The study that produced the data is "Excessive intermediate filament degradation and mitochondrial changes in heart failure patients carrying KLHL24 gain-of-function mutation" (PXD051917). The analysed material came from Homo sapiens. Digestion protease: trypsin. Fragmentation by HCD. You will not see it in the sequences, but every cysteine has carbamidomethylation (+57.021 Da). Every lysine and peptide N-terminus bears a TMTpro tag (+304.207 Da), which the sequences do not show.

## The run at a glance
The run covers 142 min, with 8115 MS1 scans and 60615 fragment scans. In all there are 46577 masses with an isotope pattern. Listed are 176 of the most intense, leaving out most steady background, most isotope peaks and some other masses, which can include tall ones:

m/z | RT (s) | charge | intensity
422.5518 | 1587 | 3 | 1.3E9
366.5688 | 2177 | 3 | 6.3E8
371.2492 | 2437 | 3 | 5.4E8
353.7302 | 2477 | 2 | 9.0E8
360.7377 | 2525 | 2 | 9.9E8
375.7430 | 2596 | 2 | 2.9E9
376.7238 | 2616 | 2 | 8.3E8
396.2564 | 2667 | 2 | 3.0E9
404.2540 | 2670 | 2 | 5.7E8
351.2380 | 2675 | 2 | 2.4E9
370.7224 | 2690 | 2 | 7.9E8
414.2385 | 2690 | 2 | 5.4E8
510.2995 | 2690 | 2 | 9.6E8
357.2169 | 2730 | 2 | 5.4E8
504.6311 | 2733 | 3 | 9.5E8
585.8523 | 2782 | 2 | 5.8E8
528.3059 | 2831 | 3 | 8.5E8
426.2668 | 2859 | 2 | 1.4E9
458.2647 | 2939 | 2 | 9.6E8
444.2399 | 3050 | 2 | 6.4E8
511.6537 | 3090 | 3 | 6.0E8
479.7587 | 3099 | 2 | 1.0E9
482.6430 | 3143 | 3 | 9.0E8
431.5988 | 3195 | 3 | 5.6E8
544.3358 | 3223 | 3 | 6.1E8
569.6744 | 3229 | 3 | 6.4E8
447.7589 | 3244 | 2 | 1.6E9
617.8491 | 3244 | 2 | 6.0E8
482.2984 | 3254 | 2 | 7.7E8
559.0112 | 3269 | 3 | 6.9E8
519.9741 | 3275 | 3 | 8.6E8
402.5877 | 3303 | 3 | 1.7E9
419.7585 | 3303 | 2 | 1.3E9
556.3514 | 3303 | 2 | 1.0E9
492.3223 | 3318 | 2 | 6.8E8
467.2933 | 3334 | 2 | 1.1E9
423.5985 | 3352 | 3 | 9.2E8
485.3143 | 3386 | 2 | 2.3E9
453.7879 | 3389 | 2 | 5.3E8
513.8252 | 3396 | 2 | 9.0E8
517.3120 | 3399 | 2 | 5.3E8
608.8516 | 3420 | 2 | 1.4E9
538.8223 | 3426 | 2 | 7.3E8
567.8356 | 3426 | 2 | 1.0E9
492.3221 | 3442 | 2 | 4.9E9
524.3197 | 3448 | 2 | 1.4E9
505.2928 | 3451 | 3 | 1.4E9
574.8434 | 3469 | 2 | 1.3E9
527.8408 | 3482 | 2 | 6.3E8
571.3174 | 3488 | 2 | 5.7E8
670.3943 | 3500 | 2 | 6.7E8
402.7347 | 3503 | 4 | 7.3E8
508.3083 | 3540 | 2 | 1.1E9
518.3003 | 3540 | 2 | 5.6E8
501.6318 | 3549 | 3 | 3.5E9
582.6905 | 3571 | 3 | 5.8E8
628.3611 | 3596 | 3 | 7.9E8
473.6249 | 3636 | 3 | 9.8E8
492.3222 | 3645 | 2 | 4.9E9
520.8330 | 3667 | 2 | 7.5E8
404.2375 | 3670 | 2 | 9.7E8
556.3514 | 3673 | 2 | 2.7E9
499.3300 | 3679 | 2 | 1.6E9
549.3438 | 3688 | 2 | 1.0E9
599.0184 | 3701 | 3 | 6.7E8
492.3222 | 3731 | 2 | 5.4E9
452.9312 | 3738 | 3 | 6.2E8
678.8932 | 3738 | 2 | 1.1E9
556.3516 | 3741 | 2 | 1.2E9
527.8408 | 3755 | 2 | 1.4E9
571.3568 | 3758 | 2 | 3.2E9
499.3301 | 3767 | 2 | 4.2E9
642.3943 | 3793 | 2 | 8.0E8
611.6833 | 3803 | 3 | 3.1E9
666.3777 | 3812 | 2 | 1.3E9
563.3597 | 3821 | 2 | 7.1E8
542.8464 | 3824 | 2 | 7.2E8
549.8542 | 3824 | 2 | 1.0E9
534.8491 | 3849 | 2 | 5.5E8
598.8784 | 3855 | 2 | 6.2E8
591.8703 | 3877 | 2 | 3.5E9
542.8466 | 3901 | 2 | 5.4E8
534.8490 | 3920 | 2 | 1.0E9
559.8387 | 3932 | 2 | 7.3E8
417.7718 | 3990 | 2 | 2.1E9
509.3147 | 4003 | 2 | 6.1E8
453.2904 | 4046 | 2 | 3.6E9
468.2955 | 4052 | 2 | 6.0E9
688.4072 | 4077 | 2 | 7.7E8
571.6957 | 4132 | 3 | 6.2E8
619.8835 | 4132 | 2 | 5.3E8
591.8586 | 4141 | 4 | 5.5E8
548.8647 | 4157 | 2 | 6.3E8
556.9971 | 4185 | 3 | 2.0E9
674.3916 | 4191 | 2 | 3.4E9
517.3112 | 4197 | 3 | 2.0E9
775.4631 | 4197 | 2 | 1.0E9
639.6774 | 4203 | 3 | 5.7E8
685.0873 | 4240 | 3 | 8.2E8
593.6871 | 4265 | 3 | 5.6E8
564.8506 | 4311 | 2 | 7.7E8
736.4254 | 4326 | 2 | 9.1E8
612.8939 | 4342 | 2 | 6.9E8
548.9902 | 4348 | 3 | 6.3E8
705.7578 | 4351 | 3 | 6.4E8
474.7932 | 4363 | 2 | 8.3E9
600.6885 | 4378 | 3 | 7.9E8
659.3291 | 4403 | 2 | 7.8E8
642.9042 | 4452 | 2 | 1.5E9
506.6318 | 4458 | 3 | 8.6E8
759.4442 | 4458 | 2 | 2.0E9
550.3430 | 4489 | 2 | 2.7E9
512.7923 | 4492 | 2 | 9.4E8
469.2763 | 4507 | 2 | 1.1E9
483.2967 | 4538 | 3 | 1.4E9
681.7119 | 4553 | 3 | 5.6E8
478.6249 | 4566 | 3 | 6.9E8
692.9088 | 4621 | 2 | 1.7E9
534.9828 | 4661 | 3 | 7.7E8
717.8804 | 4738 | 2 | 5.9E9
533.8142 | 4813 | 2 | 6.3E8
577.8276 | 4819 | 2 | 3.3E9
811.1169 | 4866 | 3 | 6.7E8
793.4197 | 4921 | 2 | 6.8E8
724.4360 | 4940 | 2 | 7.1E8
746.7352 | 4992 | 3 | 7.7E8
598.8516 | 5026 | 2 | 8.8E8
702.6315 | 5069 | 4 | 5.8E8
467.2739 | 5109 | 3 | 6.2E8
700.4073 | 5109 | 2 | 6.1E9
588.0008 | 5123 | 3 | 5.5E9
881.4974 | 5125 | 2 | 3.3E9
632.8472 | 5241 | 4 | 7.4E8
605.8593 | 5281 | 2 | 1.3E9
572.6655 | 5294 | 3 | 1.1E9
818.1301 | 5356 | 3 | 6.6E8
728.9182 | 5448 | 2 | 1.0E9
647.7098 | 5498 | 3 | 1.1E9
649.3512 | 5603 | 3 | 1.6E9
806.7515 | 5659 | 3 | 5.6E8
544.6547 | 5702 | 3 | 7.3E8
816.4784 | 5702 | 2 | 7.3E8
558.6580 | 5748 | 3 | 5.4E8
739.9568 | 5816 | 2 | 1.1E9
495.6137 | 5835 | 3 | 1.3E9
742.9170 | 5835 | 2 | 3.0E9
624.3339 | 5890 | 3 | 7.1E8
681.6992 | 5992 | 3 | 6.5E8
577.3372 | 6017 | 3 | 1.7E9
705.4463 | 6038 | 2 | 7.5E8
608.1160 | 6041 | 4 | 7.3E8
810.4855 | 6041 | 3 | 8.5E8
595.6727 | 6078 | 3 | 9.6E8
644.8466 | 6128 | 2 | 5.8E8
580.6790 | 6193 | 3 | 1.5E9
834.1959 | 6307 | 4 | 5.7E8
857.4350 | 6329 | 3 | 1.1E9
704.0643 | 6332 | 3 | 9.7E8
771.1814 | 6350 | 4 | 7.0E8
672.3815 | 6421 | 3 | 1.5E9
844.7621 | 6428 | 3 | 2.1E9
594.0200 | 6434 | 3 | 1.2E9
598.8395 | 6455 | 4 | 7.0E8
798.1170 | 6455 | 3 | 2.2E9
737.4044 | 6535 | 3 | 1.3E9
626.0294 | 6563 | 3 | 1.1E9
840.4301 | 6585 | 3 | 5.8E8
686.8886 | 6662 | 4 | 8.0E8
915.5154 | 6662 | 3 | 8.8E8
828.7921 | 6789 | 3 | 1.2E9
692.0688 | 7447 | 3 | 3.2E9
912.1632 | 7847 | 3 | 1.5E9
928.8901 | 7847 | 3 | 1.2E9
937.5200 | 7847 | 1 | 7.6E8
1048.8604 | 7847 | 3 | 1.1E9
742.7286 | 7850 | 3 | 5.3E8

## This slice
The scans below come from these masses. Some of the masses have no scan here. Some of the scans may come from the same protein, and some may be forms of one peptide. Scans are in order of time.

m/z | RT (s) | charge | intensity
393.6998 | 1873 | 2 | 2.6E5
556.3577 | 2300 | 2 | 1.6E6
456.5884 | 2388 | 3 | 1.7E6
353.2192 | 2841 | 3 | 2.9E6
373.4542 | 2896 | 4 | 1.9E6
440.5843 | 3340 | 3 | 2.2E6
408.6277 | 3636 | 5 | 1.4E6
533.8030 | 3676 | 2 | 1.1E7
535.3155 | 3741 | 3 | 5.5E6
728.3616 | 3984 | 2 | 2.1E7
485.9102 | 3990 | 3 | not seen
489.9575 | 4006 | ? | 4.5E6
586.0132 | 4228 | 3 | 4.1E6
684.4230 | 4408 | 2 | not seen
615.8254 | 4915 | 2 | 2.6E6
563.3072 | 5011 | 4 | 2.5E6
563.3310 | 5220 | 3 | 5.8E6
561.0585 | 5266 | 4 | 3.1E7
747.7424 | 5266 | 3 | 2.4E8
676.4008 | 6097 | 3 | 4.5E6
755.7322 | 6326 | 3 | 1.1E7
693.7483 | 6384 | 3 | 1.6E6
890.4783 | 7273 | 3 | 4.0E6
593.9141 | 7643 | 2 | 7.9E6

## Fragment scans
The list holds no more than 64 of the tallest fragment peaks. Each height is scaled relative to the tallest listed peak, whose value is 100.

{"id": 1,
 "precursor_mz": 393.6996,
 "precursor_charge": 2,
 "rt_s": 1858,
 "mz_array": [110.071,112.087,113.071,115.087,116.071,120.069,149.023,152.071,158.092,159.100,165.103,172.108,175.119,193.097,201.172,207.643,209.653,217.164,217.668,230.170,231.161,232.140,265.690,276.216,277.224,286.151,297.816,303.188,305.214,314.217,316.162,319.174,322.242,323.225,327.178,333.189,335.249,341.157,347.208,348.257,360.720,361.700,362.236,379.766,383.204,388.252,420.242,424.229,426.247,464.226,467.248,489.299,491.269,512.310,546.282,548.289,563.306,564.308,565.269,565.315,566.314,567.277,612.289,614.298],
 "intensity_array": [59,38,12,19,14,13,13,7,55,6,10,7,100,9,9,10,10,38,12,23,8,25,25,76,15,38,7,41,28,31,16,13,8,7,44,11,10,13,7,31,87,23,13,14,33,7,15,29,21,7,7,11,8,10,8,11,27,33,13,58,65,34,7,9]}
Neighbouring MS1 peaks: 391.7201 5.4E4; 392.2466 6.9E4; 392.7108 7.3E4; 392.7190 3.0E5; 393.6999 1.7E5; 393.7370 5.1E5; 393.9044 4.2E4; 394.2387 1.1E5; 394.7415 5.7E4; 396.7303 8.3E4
Best hit: no peptide assigned

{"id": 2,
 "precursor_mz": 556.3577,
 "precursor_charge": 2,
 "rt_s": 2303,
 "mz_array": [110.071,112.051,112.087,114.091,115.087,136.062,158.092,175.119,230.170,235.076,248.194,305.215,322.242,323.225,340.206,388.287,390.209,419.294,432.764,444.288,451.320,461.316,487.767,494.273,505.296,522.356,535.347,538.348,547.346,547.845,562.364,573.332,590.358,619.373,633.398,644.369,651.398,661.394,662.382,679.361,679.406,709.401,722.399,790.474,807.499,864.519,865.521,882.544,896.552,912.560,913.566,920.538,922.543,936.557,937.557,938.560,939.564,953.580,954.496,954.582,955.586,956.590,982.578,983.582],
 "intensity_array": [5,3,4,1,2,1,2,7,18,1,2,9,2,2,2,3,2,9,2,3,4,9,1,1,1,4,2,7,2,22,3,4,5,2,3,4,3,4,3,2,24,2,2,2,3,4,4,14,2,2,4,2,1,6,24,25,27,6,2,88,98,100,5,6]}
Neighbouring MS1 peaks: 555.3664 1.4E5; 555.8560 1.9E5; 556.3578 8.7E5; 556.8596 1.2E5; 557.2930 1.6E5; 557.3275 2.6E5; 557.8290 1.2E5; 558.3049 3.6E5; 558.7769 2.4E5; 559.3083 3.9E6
Best hit: none found

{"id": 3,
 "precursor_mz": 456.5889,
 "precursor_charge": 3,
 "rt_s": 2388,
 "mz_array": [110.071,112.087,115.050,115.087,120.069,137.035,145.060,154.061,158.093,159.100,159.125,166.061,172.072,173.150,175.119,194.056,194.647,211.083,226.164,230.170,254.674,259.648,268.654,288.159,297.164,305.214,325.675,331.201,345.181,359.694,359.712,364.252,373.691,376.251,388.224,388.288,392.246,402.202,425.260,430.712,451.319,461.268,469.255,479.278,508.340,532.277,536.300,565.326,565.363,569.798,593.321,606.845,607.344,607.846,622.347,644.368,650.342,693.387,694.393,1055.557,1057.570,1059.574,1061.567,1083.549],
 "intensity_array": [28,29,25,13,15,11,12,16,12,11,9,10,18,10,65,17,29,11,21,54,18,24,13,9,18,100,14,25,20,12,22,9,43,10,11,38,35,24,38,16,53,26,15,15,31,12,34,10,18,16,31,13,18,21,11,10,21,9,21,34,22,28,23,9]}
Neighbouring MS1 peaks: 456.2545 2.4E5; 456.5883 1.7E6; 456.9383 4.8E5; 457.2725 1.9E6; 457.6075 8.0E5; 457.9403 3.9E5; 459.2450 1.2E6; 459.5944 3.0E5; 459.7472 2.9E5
Best hit: no reliable match

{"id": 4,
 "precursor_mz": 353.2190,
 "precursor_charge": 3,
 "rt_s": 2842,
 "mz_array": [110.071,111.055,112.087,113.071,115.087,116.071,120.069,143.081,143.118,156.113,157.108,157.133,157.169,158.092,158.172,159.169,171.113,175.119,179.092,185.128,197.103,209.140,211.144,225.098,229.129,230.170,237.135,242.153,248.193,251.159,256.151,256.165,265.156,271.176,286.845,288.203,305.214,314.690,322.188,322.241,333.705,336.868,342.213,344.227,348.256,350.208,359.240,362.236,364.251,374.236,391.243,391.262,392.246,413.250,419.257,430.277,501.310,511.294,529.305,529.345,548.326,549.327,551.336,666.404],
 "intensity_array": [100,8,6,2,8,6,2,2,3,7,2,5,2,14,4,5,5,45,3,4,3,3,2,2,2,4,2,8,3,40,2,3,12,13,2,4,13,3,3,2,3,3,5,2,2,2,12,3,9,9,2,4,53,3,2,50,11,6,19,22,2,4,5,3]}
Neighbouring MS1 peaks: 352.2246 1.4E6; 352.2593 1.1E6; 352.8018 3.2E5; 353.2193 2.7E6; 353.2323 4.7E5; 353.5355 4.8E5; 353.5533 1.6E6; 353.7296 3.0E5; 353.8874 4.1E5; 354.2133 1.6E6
Best hit: SHVAALR, very strong
Fragment annotation:
imm(H)	110.071
imm(R-NH3)	112.087
int. AA-CO	115.087
int. AA	143.081
int. VA-CO	143.118
y1-H2O	157.108
int. AL-CO	157.133
y1-NH3	158.092
int. VA	171.113
y1	175.119
int. AL	185.128
int. HV-CO	209.140
int. HV	237.135
b2-H2O++	256.151
int. AAL	256.165
b2++	265.156
y2-NH3	271.176
y2	288.203
whole tag	305.214
b3++	314.690
y6++	333.705
y3-NH3	342.213
b4++	350.208
y3	359.240
a1	364.251
b1	392.246
y4-NH3	413.250
y4	430.277
a2	501.310
b2-H2O	511.294
b2	529.305
y5	529.345
y6	666.404

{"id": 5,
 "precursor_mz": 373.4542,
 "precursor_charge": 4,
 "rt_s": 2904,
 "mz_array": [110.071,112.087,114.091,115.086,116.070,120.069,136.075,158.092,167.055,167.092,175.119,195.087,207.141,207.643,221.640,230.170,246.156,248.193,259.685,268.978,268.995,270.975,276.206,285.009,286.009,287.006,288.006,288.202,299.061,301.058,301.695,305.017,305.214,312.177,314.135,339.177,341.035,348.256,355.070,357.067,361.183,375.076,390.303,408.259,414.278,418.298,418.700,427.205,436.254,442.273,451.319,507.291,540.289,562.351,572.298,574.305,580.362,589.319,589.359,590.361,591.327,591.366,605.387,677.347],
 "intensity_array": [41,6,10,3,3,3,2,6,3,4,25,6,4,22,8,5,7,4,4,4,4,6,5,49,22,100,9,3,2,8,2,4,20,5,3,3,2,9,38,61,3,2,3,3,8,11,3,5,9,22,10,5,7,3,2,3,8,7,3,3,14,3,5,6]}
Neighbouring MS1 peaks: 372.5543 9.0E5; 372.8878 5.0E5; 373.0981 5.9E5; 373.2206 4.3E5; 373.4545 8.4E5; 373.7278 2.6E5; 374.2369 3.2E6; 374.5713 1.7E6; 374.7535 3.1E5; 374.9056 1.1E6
Best hit: MAIGHHIHDR, very strong
Fragment annotation:
imm(H)	110.071
imm(R-NH3)	112.087
y1-NH3	158.092
y1	175.119
whole tag	305.214
y5++	339.177
a1	408.259
y3	427.205
b1	436.254
b2	507.291
y4	540.289
y5	677.347

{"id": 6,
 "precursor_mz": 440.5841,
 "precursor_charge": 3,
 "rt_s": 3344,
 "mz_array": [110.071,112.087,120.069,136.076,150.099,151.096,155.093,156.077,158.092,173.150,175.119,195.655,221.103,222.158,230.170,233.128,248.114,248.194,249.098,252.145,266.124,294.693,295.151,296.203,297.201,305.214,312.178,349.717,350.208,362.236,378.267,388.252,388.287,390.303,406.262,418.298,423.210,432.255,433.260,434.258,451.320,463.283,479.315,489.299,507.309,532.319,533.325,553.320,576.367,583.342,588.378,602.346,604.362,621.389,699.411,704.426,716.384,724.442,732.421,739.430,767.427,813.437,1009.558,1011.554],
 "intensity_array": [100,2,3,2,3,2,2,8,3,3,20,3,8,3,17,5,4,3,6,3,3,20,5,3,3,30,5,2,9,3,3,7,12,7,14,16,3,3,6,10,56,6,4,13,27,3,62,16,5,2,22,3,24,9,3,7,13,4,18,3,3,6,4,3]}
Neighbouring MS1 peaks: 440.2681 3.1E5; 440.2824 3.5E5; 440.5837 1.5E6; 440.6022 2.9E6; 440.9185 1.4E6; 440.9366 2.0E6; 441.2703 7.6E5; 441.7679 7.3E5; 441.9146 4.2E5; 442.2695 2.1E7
Best hit: TTPYLQHR, very strong
Fragment annotation:
imm(H)	110.071
imm(R-NH3)	112.087
imm(Y)	136.076
y1-NH3	158.092
y1	175.119
y2-NH3	295.151
whole tag	305.214
y2	312.178
a1	378.267
b1	406.262
y3-NH3	423.210
a2	479.315
b2-H2O	489.299
b2	507.309
y4	553.320
a3	576.367
b3	604.362
y5	716.384
a4	739.430
b4	767.427
y6	813.437

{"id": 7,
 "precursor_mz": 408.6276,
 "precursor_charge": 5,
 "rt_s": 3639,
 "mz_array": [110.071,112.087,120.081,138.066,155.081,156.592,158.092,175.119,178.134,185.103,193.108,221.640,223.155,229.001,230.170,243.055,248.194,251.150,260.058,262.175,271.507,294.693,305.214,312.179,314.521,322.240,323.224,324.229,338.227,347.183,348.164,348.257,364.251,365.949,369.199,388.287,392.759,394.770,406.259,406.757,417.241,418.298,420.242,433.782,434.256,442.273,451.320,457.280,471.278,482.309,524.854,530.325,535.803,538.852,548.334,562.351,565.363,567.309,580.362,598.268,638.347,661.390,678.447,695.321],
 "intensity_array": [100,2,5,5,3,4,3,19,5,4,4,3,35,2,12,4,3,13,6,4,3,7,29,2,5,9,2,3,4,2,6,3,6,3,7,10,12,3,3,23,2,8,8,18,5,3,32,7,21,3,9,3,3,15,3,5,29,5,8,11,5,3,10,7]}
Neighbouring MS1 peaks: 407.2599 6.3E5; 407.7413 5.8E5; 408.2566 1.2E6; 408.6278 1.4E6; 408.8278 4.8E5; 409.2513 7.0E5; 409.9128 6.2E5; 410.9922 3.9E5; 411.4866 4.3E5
Best hit: EKPLHMPGGDGHR, very strong
Fragment annotation:
imm(H)	110.071
imm(R-NH3)	112.087
y2++	156.592
y1-NH3	158.092
y1	175.119
y3++	185.103
whole tag	305.214
y2	312.179
y7++	348.164
y3	369.199
a1	406.259
b2++	433.782
b1	434.256
b3++	482.309
b4++	538.852
y6	598.268
y7	695.321

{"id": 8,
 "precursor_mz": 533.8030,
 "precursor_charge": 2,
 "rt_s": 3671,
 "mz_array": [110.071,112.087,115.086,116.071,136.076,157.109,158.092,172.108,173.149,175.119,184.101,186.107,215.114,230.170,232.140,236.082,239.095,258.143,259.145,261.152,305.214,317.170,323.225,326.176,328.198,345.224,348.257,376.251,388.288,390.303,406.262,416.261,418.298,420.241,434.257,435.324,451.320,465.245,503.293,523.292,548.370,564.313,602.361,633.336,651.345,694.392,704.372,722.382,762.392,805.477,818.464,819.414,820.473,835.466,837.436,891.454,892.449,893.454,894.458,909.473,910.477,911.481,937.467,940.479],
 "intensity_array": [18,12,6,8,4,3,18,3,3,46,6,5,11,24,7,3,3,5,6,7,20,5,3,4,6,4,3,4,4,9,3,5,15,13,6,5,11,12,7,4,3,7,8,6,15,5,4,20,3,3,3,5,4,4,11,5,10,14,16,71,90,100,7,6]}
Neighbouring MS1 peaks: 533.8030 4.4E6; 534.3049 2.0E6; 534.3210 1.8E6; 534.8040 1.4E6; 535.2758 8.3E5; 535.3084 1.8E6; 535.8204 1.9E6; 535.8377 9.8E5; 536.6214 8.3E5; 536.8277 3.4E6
Best hit: CVSALGR, very strong
Fragment annotation:
imm(R-NH3)	112.087
y1-H2O	157.109
y1-NH3	158.092
y1	175.119
y2-NH3	215.114
y2	232.140
int. VSA	258.143
whole tag	305.214
y3-NH3	328.198
y3	345.224
y4	416.261
b1	465.245
y5	503.293
b2	564.313
y6	602.361
b3-H2O	633.336
b3	651.345
a4	694.392
b4-H2O	704.372
b4	722.382
b5	835.466

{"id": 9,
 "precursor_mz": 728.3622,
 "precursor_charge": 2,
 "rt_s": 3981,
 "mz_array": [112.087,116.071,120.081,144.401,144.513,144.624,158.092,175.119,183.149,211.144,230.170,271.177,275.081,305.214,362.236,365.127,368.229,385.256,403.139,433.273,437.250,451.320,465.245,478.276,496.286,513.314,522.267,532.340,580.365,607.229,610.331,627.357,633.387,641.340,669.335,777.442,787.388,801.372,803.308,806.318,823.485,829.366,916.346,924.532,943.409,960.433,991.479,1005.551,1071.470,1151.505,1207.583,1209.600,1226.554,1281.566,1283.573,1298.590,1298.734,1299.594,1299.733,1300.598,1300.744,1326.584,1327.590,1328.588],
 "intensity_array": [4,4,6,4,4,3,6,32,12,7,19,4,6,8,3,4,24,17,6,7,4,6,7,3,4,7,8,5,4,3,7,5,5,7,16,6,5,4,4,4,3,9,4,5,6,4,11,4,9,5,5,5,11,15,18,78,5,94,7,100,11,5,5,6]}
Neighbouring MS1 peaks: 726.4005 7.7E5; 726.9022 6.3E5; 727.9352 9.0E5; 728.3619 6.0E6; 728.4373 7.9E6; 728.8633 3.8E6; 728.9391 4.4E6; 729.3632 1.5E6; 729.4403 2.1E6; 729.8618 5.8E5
Best hit: CGFCNQPIR, very strong
Fragment annotation:
imm(R-NH3)	112.087
imm(F)	120.081
y1-NH3	158.092
y1	175.119
y2-NH3	271.177
whole tag	305.214
int. GFC	365.127
y3-NH3	368.229
y3	385.256
int. CNQ	403.139
a1	437.250
b1	465.245
y4-NH3	496.286
y4	513.314
b2	522.267
y5-NH3	610.331
y5	627.357
a3	641.340
b3	669.335
y6	787.388
a4	801.372
b4	829.366
b5	943.409
y8	991.479
b6	1071.470
Probable co-eluting peptide: GAVTGSVEK, 2+, precursor 728.44. Ions: b2 433.273, y1 451.320, b3 532.340, y2 580.365, b4 633.387, b6 777.442, y5 823.485, y6 924.532, b8 1005.551

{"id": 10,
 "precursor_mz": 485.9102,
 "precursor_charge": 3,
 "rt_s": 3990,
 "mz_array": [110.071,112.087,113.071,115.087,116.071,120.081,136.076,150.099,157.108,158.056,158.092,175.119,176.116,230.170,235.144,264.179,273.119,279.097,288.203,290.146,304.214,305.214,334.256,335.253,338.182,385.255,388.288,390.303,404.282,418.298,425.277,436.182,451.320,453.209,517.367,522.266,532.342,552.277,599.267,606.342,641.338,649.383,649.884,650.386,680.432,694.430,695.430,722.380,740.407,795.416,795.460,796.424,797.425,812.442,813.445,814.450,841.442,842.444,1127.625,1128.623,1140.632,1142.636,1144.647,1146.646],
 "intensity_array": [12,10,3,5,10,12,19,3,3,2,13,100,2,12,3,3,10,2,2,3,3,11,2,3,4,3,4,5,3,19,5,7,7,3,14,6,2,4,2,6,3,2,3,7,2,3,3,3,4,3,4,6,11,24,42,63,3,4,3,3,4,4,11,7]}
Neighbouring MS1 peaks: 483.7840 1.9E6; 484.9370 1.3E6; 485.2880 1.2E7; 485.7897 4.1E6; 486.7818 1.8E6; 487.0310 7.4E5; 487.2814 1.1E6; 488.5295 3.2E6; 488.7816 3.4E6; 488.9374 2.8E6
Same neutral mass as scan 9, at another charge and at about the same time. The peaks in common include scan 9's b2, y1 and y3.
Best hit: CGFCNQPIR, strong
Fragment annotation:
imm(R-NH3)	112.087
imm(F)	120.081
y1-H2O	157.108
y1-NH3	158.092
y1	175.119
y2	288.203
whole tag	305.214
y3	385.255
b2	522.266
a3	641.338

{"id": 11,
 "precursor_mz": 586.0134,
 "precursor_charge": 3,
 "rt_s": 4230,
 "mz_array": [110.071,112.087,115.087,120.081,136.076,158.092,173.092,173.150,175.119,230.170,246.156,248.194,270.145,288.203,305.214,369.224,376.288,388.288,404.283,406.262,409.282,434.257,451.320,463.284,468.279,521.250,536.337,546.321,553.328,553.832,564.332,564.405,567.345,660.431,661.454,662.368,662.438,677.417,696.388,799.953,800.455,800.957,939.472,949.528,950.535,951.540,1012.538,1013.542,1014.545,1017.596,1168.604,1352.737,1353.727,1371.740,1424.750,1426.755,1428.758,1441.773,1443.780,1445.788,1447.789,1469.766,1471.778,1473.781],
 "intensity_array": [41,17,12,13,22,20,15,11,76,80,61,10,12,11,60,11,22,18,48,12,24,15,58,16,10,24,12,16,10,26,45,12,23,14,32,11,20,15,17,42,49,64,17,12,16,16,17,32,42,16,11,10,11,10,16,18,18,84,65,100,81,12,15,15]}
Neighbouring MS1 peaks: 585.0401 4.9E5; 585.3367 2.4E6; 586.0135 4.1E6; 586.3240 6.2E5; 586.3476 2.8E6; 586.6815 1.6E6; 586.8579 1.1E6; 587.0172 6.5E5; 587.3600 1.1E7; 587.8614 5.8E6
Best hit: VYEQDRPLK, very strong
Fragment annotation:
imm(R-NH3)	112.087
imm(Y)	136.076
whole tag	305.214
a1	376.288
b1	404.283
y4++	409.282
y1	451.320
y2	564.405
b2	567.345
y3	661.454
b3	696.388
b5	939.472
y8	1352.737

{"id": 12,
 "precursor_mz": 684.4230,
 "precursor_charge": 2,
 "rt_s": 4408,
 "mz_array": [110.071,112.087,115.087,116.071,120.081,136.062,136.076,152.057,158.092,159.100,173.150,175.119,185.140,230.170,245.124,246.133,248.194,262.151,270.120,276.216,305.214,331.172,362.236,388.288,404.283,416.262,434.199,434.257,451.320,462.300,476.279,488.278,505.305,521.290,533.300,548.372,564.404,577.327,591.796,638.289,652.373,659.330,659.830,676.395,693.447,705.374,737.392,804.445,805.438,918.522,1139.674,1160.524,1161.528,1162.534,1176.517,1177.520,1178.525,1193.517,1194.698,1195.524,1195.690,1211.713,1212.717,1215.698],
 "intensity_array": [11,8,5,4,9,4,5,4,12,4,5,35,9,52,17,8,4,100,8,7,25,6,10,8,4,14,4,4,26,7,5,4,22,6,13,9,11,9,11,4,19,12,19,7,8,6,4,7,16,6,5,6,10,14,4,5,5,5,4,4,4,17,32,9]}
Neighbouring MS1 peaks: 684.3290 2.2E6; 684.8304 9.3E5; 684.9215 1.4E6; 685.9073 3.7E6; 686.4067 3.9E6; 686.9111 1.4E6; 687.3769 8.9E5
Best hit: EAAEVLK, strong
Fragment annotation:
whole tag	305.214
b1	434.257
y1	451.320
y2	564.404
b4	705.374
b5	804.445

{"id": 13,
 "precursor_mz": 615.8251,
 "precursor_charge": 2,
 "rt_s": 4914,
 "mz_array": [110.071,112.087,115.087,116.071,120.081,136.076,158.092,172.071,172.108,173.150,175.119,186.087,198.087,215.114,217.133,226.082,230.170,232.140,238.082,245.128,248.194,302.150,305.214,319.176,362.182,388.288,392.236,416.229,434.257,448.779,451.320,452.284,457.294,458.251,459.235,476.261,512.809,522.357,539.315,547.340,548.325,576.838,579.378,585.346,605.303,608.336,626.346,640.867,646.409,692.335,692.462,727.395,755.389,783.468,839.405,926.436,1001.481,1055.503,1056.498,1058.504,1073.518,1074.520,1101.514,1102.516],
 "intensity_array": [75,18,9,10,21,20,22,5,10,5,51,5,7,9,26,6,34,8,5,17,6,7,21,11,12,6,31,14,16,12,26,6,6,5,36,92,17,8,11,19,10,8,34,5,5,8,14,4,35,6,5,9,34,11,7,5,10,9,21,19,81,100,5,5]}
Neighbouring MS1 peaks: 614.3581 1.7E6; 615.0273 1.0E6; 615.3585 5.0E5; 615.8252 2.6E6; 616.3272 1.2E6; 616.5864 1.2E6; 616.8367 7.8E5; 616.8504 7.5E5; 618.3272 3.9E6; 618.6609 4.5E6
Best hit: SFSEPFGR, very strong
Fragment annotation:
imm(R-NH3)	112.087
imm(F)	120.081
y1-NH3	158.092
y1	175.119
y2-NH3	215.114
y2	232.140
int. PFG	302.150
whole tag	305.214
y3-NH3	362.182
y4-H2O	458.251
y4-NH3	459.235
y4	476.261
b2	539.315
y5	605.303
b3-H2O	608.336
b3	626.346
y6	692.335
a4	727.395
b4	755.389
y7	839.405

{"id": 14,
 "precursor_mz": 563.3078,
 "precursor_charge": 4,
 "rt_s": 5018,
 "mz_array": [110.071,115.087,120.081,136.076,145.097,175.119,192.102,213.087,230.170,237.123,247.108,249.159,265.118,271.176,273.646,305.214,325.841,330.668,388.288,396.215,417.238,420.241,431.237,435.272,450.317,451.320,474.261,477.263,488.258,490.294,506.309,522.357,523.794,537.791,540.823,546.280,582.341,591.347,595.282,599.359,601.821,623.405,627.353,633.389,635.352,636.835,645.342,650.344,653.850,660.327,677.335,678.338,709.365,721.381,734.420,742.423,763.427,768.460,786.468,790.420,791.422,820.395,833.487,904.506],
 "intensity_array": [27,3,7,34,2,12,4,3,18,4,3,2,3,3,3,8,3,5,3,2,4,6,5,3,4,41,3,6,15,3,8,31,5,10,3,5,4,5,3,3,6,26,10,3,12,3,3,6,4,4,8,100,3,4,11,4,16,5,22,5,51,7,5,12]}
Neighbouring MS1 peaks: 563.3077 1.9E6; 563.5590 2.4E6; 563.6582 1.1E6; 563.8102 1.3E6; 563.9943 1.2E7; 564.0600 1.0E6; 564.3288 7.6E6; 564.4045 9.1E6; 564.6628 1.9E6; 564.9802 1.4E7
Best hit: ANHPHNVQSQVVEAFIR, very strong
Fragment annotation:
imm(H)	110.071
imm(F)	120.081
y1	175.119
y2-NH3	271.176
whole tag	305.214
b6+++	325.841
b5++	431.237
y3	435.272
b6++	488.258
b2	490.294
y4	506.309
b7++	537.791
a3	599.359
b8++	601.821
b3	627.353
y5	635.352
b9++	645.342
b10++	709.365
y6	734.420
y7	833.487
Probable co-eluting peptide: DGSNIIYTAK, 3+, precursor 563.99. Ions: y1 451.320, b2 477.263, y2 522.357, y3 623.405, b4 678.338, y4 786.468, b5 791.422, b6 904.506

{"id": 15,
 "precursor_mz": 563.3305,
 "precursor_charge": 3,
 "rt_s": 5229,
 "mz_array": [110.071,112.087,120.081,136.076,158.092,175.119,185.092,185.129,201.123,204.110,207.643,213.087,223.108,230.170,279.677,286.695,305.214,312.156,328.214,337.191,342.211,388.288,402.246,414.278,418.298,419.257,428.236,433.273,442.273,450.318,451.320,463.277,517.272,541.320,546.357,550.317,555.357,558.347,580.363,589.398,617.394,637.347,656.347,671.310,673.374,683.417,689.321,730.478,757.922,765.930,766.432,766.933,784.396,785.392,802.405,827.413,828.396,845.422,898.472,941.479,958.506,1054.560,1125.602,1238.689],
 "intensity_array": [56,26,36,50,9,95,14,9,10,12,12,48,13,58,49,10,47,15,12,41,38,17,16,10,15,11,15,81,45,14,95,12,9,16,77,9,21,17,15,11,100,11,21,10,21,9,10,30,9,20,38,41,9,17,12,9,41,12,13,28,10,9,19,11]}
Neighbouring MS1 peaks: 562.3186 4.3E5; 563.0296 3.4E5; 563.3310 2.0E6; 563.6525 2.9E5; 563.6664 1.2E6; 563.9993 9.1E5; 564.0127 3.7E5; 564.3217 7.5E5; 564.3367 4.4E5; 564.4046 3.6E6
Best hit: QLAIIGDDINRR, very strong
Fragment annotation:
imm(R-NH3)	112.087
y1-NH3	158.092
y1	175.119
int. LA	185.129
y4++	279.677
whole tag	305.214
y5++	337.191
y3-NH3	428.236
b1	433.273
y4-NH3	541.320
b2	546.357
y4	558.347
a3	589.398
b3	617.394
y5-NH3	656.347
y5	673.374
b4	730.478
y7-H2O	827.413
y7-NH3	828.396
y7	845.422
y8-NH3	941.479
y8	958.506
y9-NH3	1054.560
y10-NH3	1125.602
y11-NH3	1238.689

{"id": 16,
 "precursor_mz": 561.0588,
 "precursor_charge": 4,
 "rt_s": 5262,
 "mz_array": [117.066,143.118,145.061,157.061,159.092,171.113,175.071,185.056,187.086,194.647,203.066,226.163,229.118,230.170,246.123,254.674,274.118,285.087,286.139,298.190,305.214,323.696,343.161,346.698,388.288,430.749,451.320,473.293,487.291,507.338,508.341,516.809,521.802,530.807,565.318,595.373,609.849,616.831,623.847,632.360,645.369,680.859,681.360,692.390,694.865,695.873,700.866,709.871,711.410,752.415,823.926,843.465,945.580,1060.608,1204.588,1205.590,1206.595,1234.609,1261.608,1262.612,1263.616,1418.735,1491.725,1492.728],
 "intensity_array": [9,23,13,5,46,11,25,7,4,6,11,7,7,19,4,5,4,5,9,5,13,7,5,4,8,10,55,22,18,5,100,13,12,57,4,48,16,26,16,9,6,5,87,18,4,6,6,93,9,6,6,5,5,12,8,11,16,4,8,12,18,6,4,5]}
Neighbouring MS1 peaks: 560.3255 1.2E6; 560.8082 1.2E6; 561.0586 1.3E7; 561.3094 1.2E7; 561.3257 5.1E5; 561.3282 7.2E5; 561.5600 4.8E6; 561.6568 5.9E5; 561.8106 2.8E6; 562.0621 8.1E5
Best hit: NRPTSISWDGLDSGK, very strong
Fragment annotation:
int. SG-CO	117.066
int. GL-CO	143.118
int. SG	145.061
imm(W)	159.092
int. GL	171.113
int. DS-CO	175.071
int. DS-H2O	185.056
int. DS	203.066
y1++	226.163
int. LD	229.118
int. SW-CO	246.123
y2++	254.674
int. SW	274.118
int. PTS	286.139
y3++	298.190
whole tag	305.214
y4-H2O++	346.698
b5++	430.749
y1	451.320
b6++	487.291
y2	508.341
b7-H2O++	521.802
b7++	530.807
y3	595.373
b8++	623.847
b9++	681.360
y4-H2O	692.390
b10-H2O++	700.866
b10++	709.871
b12++	823.926
b5-NH3	843.465
b7	1060.608
b10	1418.735

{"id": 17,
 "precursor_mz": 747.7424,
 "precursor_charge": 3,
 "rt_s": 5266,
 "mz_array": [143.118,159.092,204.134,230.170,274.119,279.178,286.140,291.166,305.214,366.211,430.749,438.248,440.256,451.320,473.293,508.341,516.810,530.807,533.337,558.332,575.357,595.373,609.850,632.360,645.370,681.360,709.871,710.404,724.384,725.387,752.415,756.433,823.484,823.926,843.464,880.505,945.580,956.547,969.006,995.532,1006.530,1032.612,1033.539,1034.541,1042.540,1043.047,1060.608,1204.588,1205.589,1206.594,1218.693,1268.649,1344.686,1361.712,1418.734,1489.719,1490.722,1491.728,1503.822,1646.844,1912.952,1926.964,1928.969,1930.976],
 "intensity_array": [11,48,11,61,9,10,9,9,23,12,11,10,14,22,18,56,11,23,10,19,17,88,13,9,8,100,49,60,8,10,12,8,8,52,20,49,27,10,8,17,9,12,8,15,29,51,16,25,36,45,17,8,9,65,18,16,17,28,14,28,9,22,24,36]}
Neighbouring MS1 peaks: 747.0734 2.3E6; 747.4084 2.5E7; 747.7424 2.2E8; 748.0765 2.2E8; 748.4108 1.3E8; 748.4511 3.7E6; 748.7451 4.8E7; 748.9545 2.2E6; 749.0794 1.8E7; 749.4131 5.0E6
The same neutral mass as scan 16, at another charge and at about the same time. Shared peaks include scan 16's b7++, b9++, b10, b10++, b12++, y1, y2 and y3.
Best hit: NRPTSISWDGLDSGK, very strong
Fragment annotation:
imm(W)	159.092
int. SW	274.119
b2-H2O++	279.178
int. PTS	286.140
whole tag	305.214
b5++	430.749
y1	451.320
y2	508.341
b7++	530.807
b2-NH3	558.332
b2	575.357
y3	595.373
b9++	681.360
b10++	709.871
y4	710.404
b4-NH3	756.433
y5	823.484
b12++	823.926
b5-NH3	843.464
y6	880.505
b6-NH3	956.547
y7	995.532
a7	1032.612
b7	1060.608
y9	1268.649
b9-NH3	1344.686
b9	1361.712
b10	1418.734
b12	1646.844

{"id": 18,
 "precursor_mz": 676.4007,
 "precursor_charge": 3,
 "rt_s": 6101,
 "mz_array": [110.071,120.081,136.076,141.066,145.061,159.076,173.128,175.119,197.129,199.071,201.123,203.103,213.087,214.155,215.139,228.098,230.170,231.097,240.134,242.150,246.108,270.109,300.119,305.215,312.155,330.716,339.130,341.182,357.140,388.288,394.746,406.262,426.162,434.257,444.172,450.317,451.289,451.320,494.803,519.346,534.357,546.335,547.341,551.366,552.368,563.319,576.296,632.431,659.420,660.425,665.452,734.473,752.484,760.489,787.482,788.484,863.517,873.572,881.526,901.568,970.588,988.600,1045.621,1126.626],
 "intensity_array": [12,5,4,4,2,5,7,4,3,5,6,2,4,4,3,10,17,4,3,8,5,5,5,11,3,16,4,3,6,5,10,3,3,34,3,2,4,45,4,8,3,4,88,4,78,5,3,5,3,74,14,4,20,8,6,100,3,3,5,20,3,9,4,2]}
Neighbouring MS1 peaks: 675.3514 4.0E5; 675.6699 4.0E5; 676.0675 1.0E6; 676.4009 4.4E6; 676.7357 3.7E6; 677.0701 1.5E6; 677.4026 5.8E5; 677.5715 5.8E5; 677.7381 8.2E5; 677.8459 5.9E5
Best hit: EIIQISGTESLTK, very strong
Fragment annotation:
int. GT-H2O	141.066
int. SG	145.061
int. GT	159.076
int. IS-CO	173.128
int. LT-H2O	197.129
int. IS	201.123
int. TE-CO	203.103
int. TE-H2O	213.087
int. IQ-CO	214.155
int. LT	215.139
int. SGT-H2O	228.098
int. TE	231.097
int. IQ	242.150
int. SGT	246.108
whole tag	305.215
a1	406.262
b1	434.257
y1	451.320
a2	519.346
y2-H2O	534.357
b2	547.341
y2	552.368
a3	632.431
b3	660.425
y3	665.452
y4-H2O	734.473
y4	752.484
a4	760.489
b4	788.484
y5-H2O	863.517
a5	873.572
y5	881.526
b5	901.568
b6-H2O	970.588
b6	988.600
b7	1045.621
y8	1126.626

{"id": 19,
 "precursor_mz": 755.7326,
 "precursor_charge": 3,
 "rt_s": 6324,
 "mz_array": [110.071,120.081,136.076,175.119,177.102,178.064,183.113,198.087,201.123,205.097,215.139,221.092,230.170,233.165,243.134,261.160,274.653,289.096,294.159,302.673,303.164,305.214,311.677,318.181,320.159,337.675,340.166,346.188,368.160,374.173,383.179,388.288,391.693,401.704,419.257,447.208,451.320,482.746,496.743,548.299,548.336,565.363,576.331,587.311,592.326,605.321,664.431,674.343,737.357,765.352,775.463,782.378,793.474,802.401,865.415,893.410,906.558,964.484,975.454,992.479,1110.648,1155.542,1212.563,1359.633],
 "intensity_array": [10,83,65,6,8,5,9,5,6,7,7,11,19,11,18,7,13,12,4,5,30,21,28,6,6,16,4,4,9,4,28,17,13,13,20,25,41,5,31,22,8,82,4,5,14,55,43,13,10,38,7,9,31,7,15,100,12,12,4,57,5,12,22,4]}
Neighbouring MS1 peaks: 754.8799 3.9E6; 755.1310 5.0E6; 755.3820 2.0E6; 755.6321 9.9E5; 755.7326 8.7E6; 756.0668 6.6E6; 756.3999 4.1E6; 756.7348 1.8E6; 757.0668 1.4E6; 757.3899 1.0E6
Best hit: NEGCQVYGFLEVNK, very strong
Fragment annotation:
imm(F)	120.081
imm(Y)	136.076
int. GF-CO	177.102
int. GF	205.097
int. LE-CO	215.139
int. YG	221.092
int. FL-CO	233.165
int. LE	243.134
int. FL	261.160
int. CQ	289.096
whole tag	305.214
int. GFL	318.181
int. VYG	320.159
int. YGF	368.160
b1	419.257
y1	451.320
b2	548.299
y2-NH3	548.336
y2	565.363
b3-H2O	587.311
b3	605.321
y3	664.431
a4	737.357
b4	765.352
y4-H2O	775.463
y4	793.474
a5	865.415
b5	893.410
y5	906.558
a6	964.484
b6-NH3	975.454
b6	992.479
y7	1110.648
b7	1155.542
b8	1212.563
b9	1359.633

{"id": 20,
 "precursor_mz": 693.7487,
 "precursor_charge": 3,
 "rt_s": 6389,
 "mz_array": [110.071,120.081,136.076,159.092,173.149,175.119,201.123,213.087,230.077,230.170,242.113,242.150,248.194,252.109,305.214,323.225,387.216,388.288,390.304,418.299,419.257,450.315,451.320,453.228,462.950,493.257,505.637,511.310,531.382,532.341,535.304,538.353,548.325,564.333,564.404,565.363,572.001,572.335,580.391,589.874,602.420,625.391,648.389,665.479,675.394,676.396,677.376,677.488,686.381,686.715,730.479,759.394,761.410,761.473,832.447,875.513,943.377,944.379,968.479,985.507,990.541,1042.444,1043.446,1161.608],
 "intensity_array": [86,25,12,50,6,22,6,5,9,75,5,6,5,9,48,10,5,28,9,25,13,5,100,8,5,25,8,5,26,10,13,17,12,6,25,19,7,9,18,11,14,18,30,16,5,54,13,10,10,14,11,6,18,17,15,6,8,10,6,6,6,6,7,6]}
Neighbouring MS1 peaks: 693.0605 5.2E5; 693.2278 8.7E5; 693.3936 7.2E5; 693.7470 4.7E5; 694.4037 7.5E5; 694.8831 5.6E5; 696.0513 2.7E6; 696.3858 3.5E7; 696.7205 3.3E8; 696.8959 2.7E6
Best hit: TEIINDGNIQILK, very strong
Fragment annotation:
whole tag	305.214
y1	451.320
b2	535.304
y2	564.404
b3	648.389
y3	677.488
b4	761.473
b5	875.513
b6	990.541
b8	1161.608

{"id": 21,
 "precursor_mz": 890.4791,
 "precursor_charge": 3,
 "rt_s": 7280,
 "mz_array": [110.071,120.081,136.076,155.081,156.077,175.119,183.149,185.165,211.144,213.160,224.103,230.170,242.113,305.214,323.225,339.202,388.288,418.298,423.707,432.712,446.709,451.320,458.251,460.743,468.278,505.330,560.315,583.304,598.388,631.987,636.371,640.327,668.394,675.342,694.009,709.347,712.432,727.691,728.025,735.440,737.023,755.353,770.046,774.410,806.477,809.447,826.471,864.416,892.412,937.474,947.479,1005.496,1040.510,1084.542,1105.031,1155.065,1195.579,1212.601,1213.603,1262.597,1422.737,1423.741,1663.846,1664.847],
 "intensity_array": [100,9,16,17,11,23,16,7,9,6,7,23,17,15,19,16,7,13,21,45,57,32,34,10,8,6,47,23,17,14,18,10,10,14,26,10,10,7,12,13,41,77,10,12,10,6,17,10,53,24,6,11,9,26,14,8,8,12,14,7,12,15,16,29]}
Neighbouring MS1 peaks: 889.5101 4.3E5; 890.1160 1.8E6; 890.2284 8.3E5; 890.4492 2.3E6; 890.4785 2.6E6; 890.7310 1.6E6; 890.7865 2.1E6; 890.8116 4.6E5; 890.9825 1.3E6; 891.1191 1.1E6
Best hit: TVMVANVGPASYNVEETLTTLR, weak
Fragment annotation:
imm(Y)	136.076
y1	175.119
whole tag	305.214
b2	505.330
b3	636.371
b4	735.440
b5	806.477

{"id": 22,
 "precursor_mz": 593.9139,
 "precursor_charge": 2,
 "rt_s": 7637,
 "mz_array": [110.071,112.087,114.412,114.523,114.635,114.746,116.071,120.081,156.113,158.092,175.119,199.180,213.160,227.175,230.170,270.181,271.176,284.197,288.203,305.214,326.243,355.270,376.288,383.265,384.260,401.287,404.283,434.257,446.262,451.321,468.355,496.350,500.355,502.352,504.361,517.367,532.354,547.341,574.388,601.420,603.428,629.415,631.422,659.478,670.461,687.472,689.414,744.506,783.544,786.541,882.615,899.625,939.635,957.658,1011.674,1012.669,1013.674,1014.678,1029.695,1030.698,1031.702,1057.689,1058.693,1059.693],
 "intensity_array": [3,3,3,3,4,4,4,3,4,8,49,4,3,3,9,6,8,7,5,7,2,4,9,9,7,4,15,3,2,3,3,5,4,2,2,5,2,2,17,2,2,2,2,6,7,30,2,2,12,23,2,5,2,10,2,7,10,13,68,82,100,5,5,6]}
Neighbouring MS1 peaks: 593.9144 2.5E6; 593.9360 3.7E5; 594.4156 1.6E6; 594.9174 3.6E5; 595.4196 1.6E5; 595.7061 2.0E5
Best hit: VLGLVLLR, very strong
Fragment annotation:
imm(R-NH3)	112.087
y1-NH3	158.092
y1	175.119
int. GLV	270.181
y2-NH3	271.176
int. LGL	284.197
y2	288.203
whole tag	305.214
int. LVL	326.243
a1	376.288
int. LGLV	383.265
y3-NH3	384.260
y3	401.287
b1	404.283
y4	500.355
b2	517.367
b3	574.388
a4	659.478
y6	670.461
b4	687.472
y7	783.544
b5	786.541
b6	899.625

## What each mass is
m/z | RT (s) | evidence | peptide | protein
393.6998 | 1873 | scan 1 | unassigned | -
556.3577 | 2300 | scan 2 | unassigned | -
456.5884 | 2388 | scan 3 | unassigned | -
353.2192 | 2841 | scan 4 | SHVAALR | TNNI3K
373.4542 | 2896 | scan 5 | MAIGHHIHDR | MLF1
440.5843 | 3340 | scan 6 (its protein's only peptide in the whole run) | TTPYLQHR | NCKIPSD (rests on one peptide)
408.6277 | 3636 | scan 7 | EKPLHMPGGDGHR | SLC4A3
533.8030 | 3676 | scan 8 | CVSALGR | TGFB1I1
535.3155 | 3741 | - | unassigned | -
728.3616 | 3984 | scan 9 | CGFCNQPIR | TGFB1I1
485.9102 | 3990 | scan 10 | CGFCNQPIR | TGFB1I1
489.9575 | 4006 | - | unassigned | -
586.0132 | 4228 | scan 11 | VYEQDRPLK | PEBP1
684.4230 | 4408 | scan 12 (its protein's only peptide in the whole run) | EAAEVLK | ZNF862 (rests on one peptide)
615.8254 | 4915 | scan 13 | SFSEPFGR | MLF1
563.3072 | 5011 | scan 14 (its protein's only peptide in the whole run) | ANHPHNVQSQVVEAFIR | CRADD (rests on one peptide)
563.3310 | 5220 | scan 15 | QLAIIGDDINRR | BAK1
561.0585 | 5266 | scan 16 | NRPTSISWDGLDSGK | PEBP1
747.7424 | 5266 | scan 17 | NRPTSISWDGLDSGK | PEBP1
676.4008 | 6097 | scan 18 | EIIQISGTESLTK | TNNI3K
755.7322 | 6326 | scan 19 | NEGCQVYGFLEVNK | ERGIC3
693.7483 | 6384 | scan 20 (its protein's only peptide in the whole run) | TEIINDGNIQILK | KATNBL1 (rests on one peptide)
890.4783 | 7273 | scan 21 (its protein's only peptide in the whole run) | TVMVANVGPASYNVEETLTTLR (uncertain) | KIF3B, if the peptide is right (rests on one peptide)
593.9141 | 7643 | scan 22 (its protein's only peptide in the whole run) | VLGLVLLR | SNRPB (or a close relative) (rests on one peptide)

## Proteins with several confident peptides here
- Scans 4 and 18: 2 peptides of Serine/threonine-protein kinase TNNI3K (TNNI3K, Q59H18). These scans cover residues 288-300 and 758-764 of its 835 residues.
- Scans 5 and 13: 2 peptides of Myeloid leukemia factor 1 (MLF1, P58340). These scans cover residues 32-39 and 154-163 of its 268 residues.
- Scans 8, 9 and 10: 2 peptides of Transforming growth factor beta-1-induced transcript 1 protein (TGFB1I1, O43294). These scans cover residues 287-295 and 416-422 of its 461 residues.
- Scans 11, 16 and 17: 2 peptides of Phosphatidylethanolamine-binding protein 1 (PEBP1, P30086). These scans cover residues 48-62 and 124-132 of its 187 residues.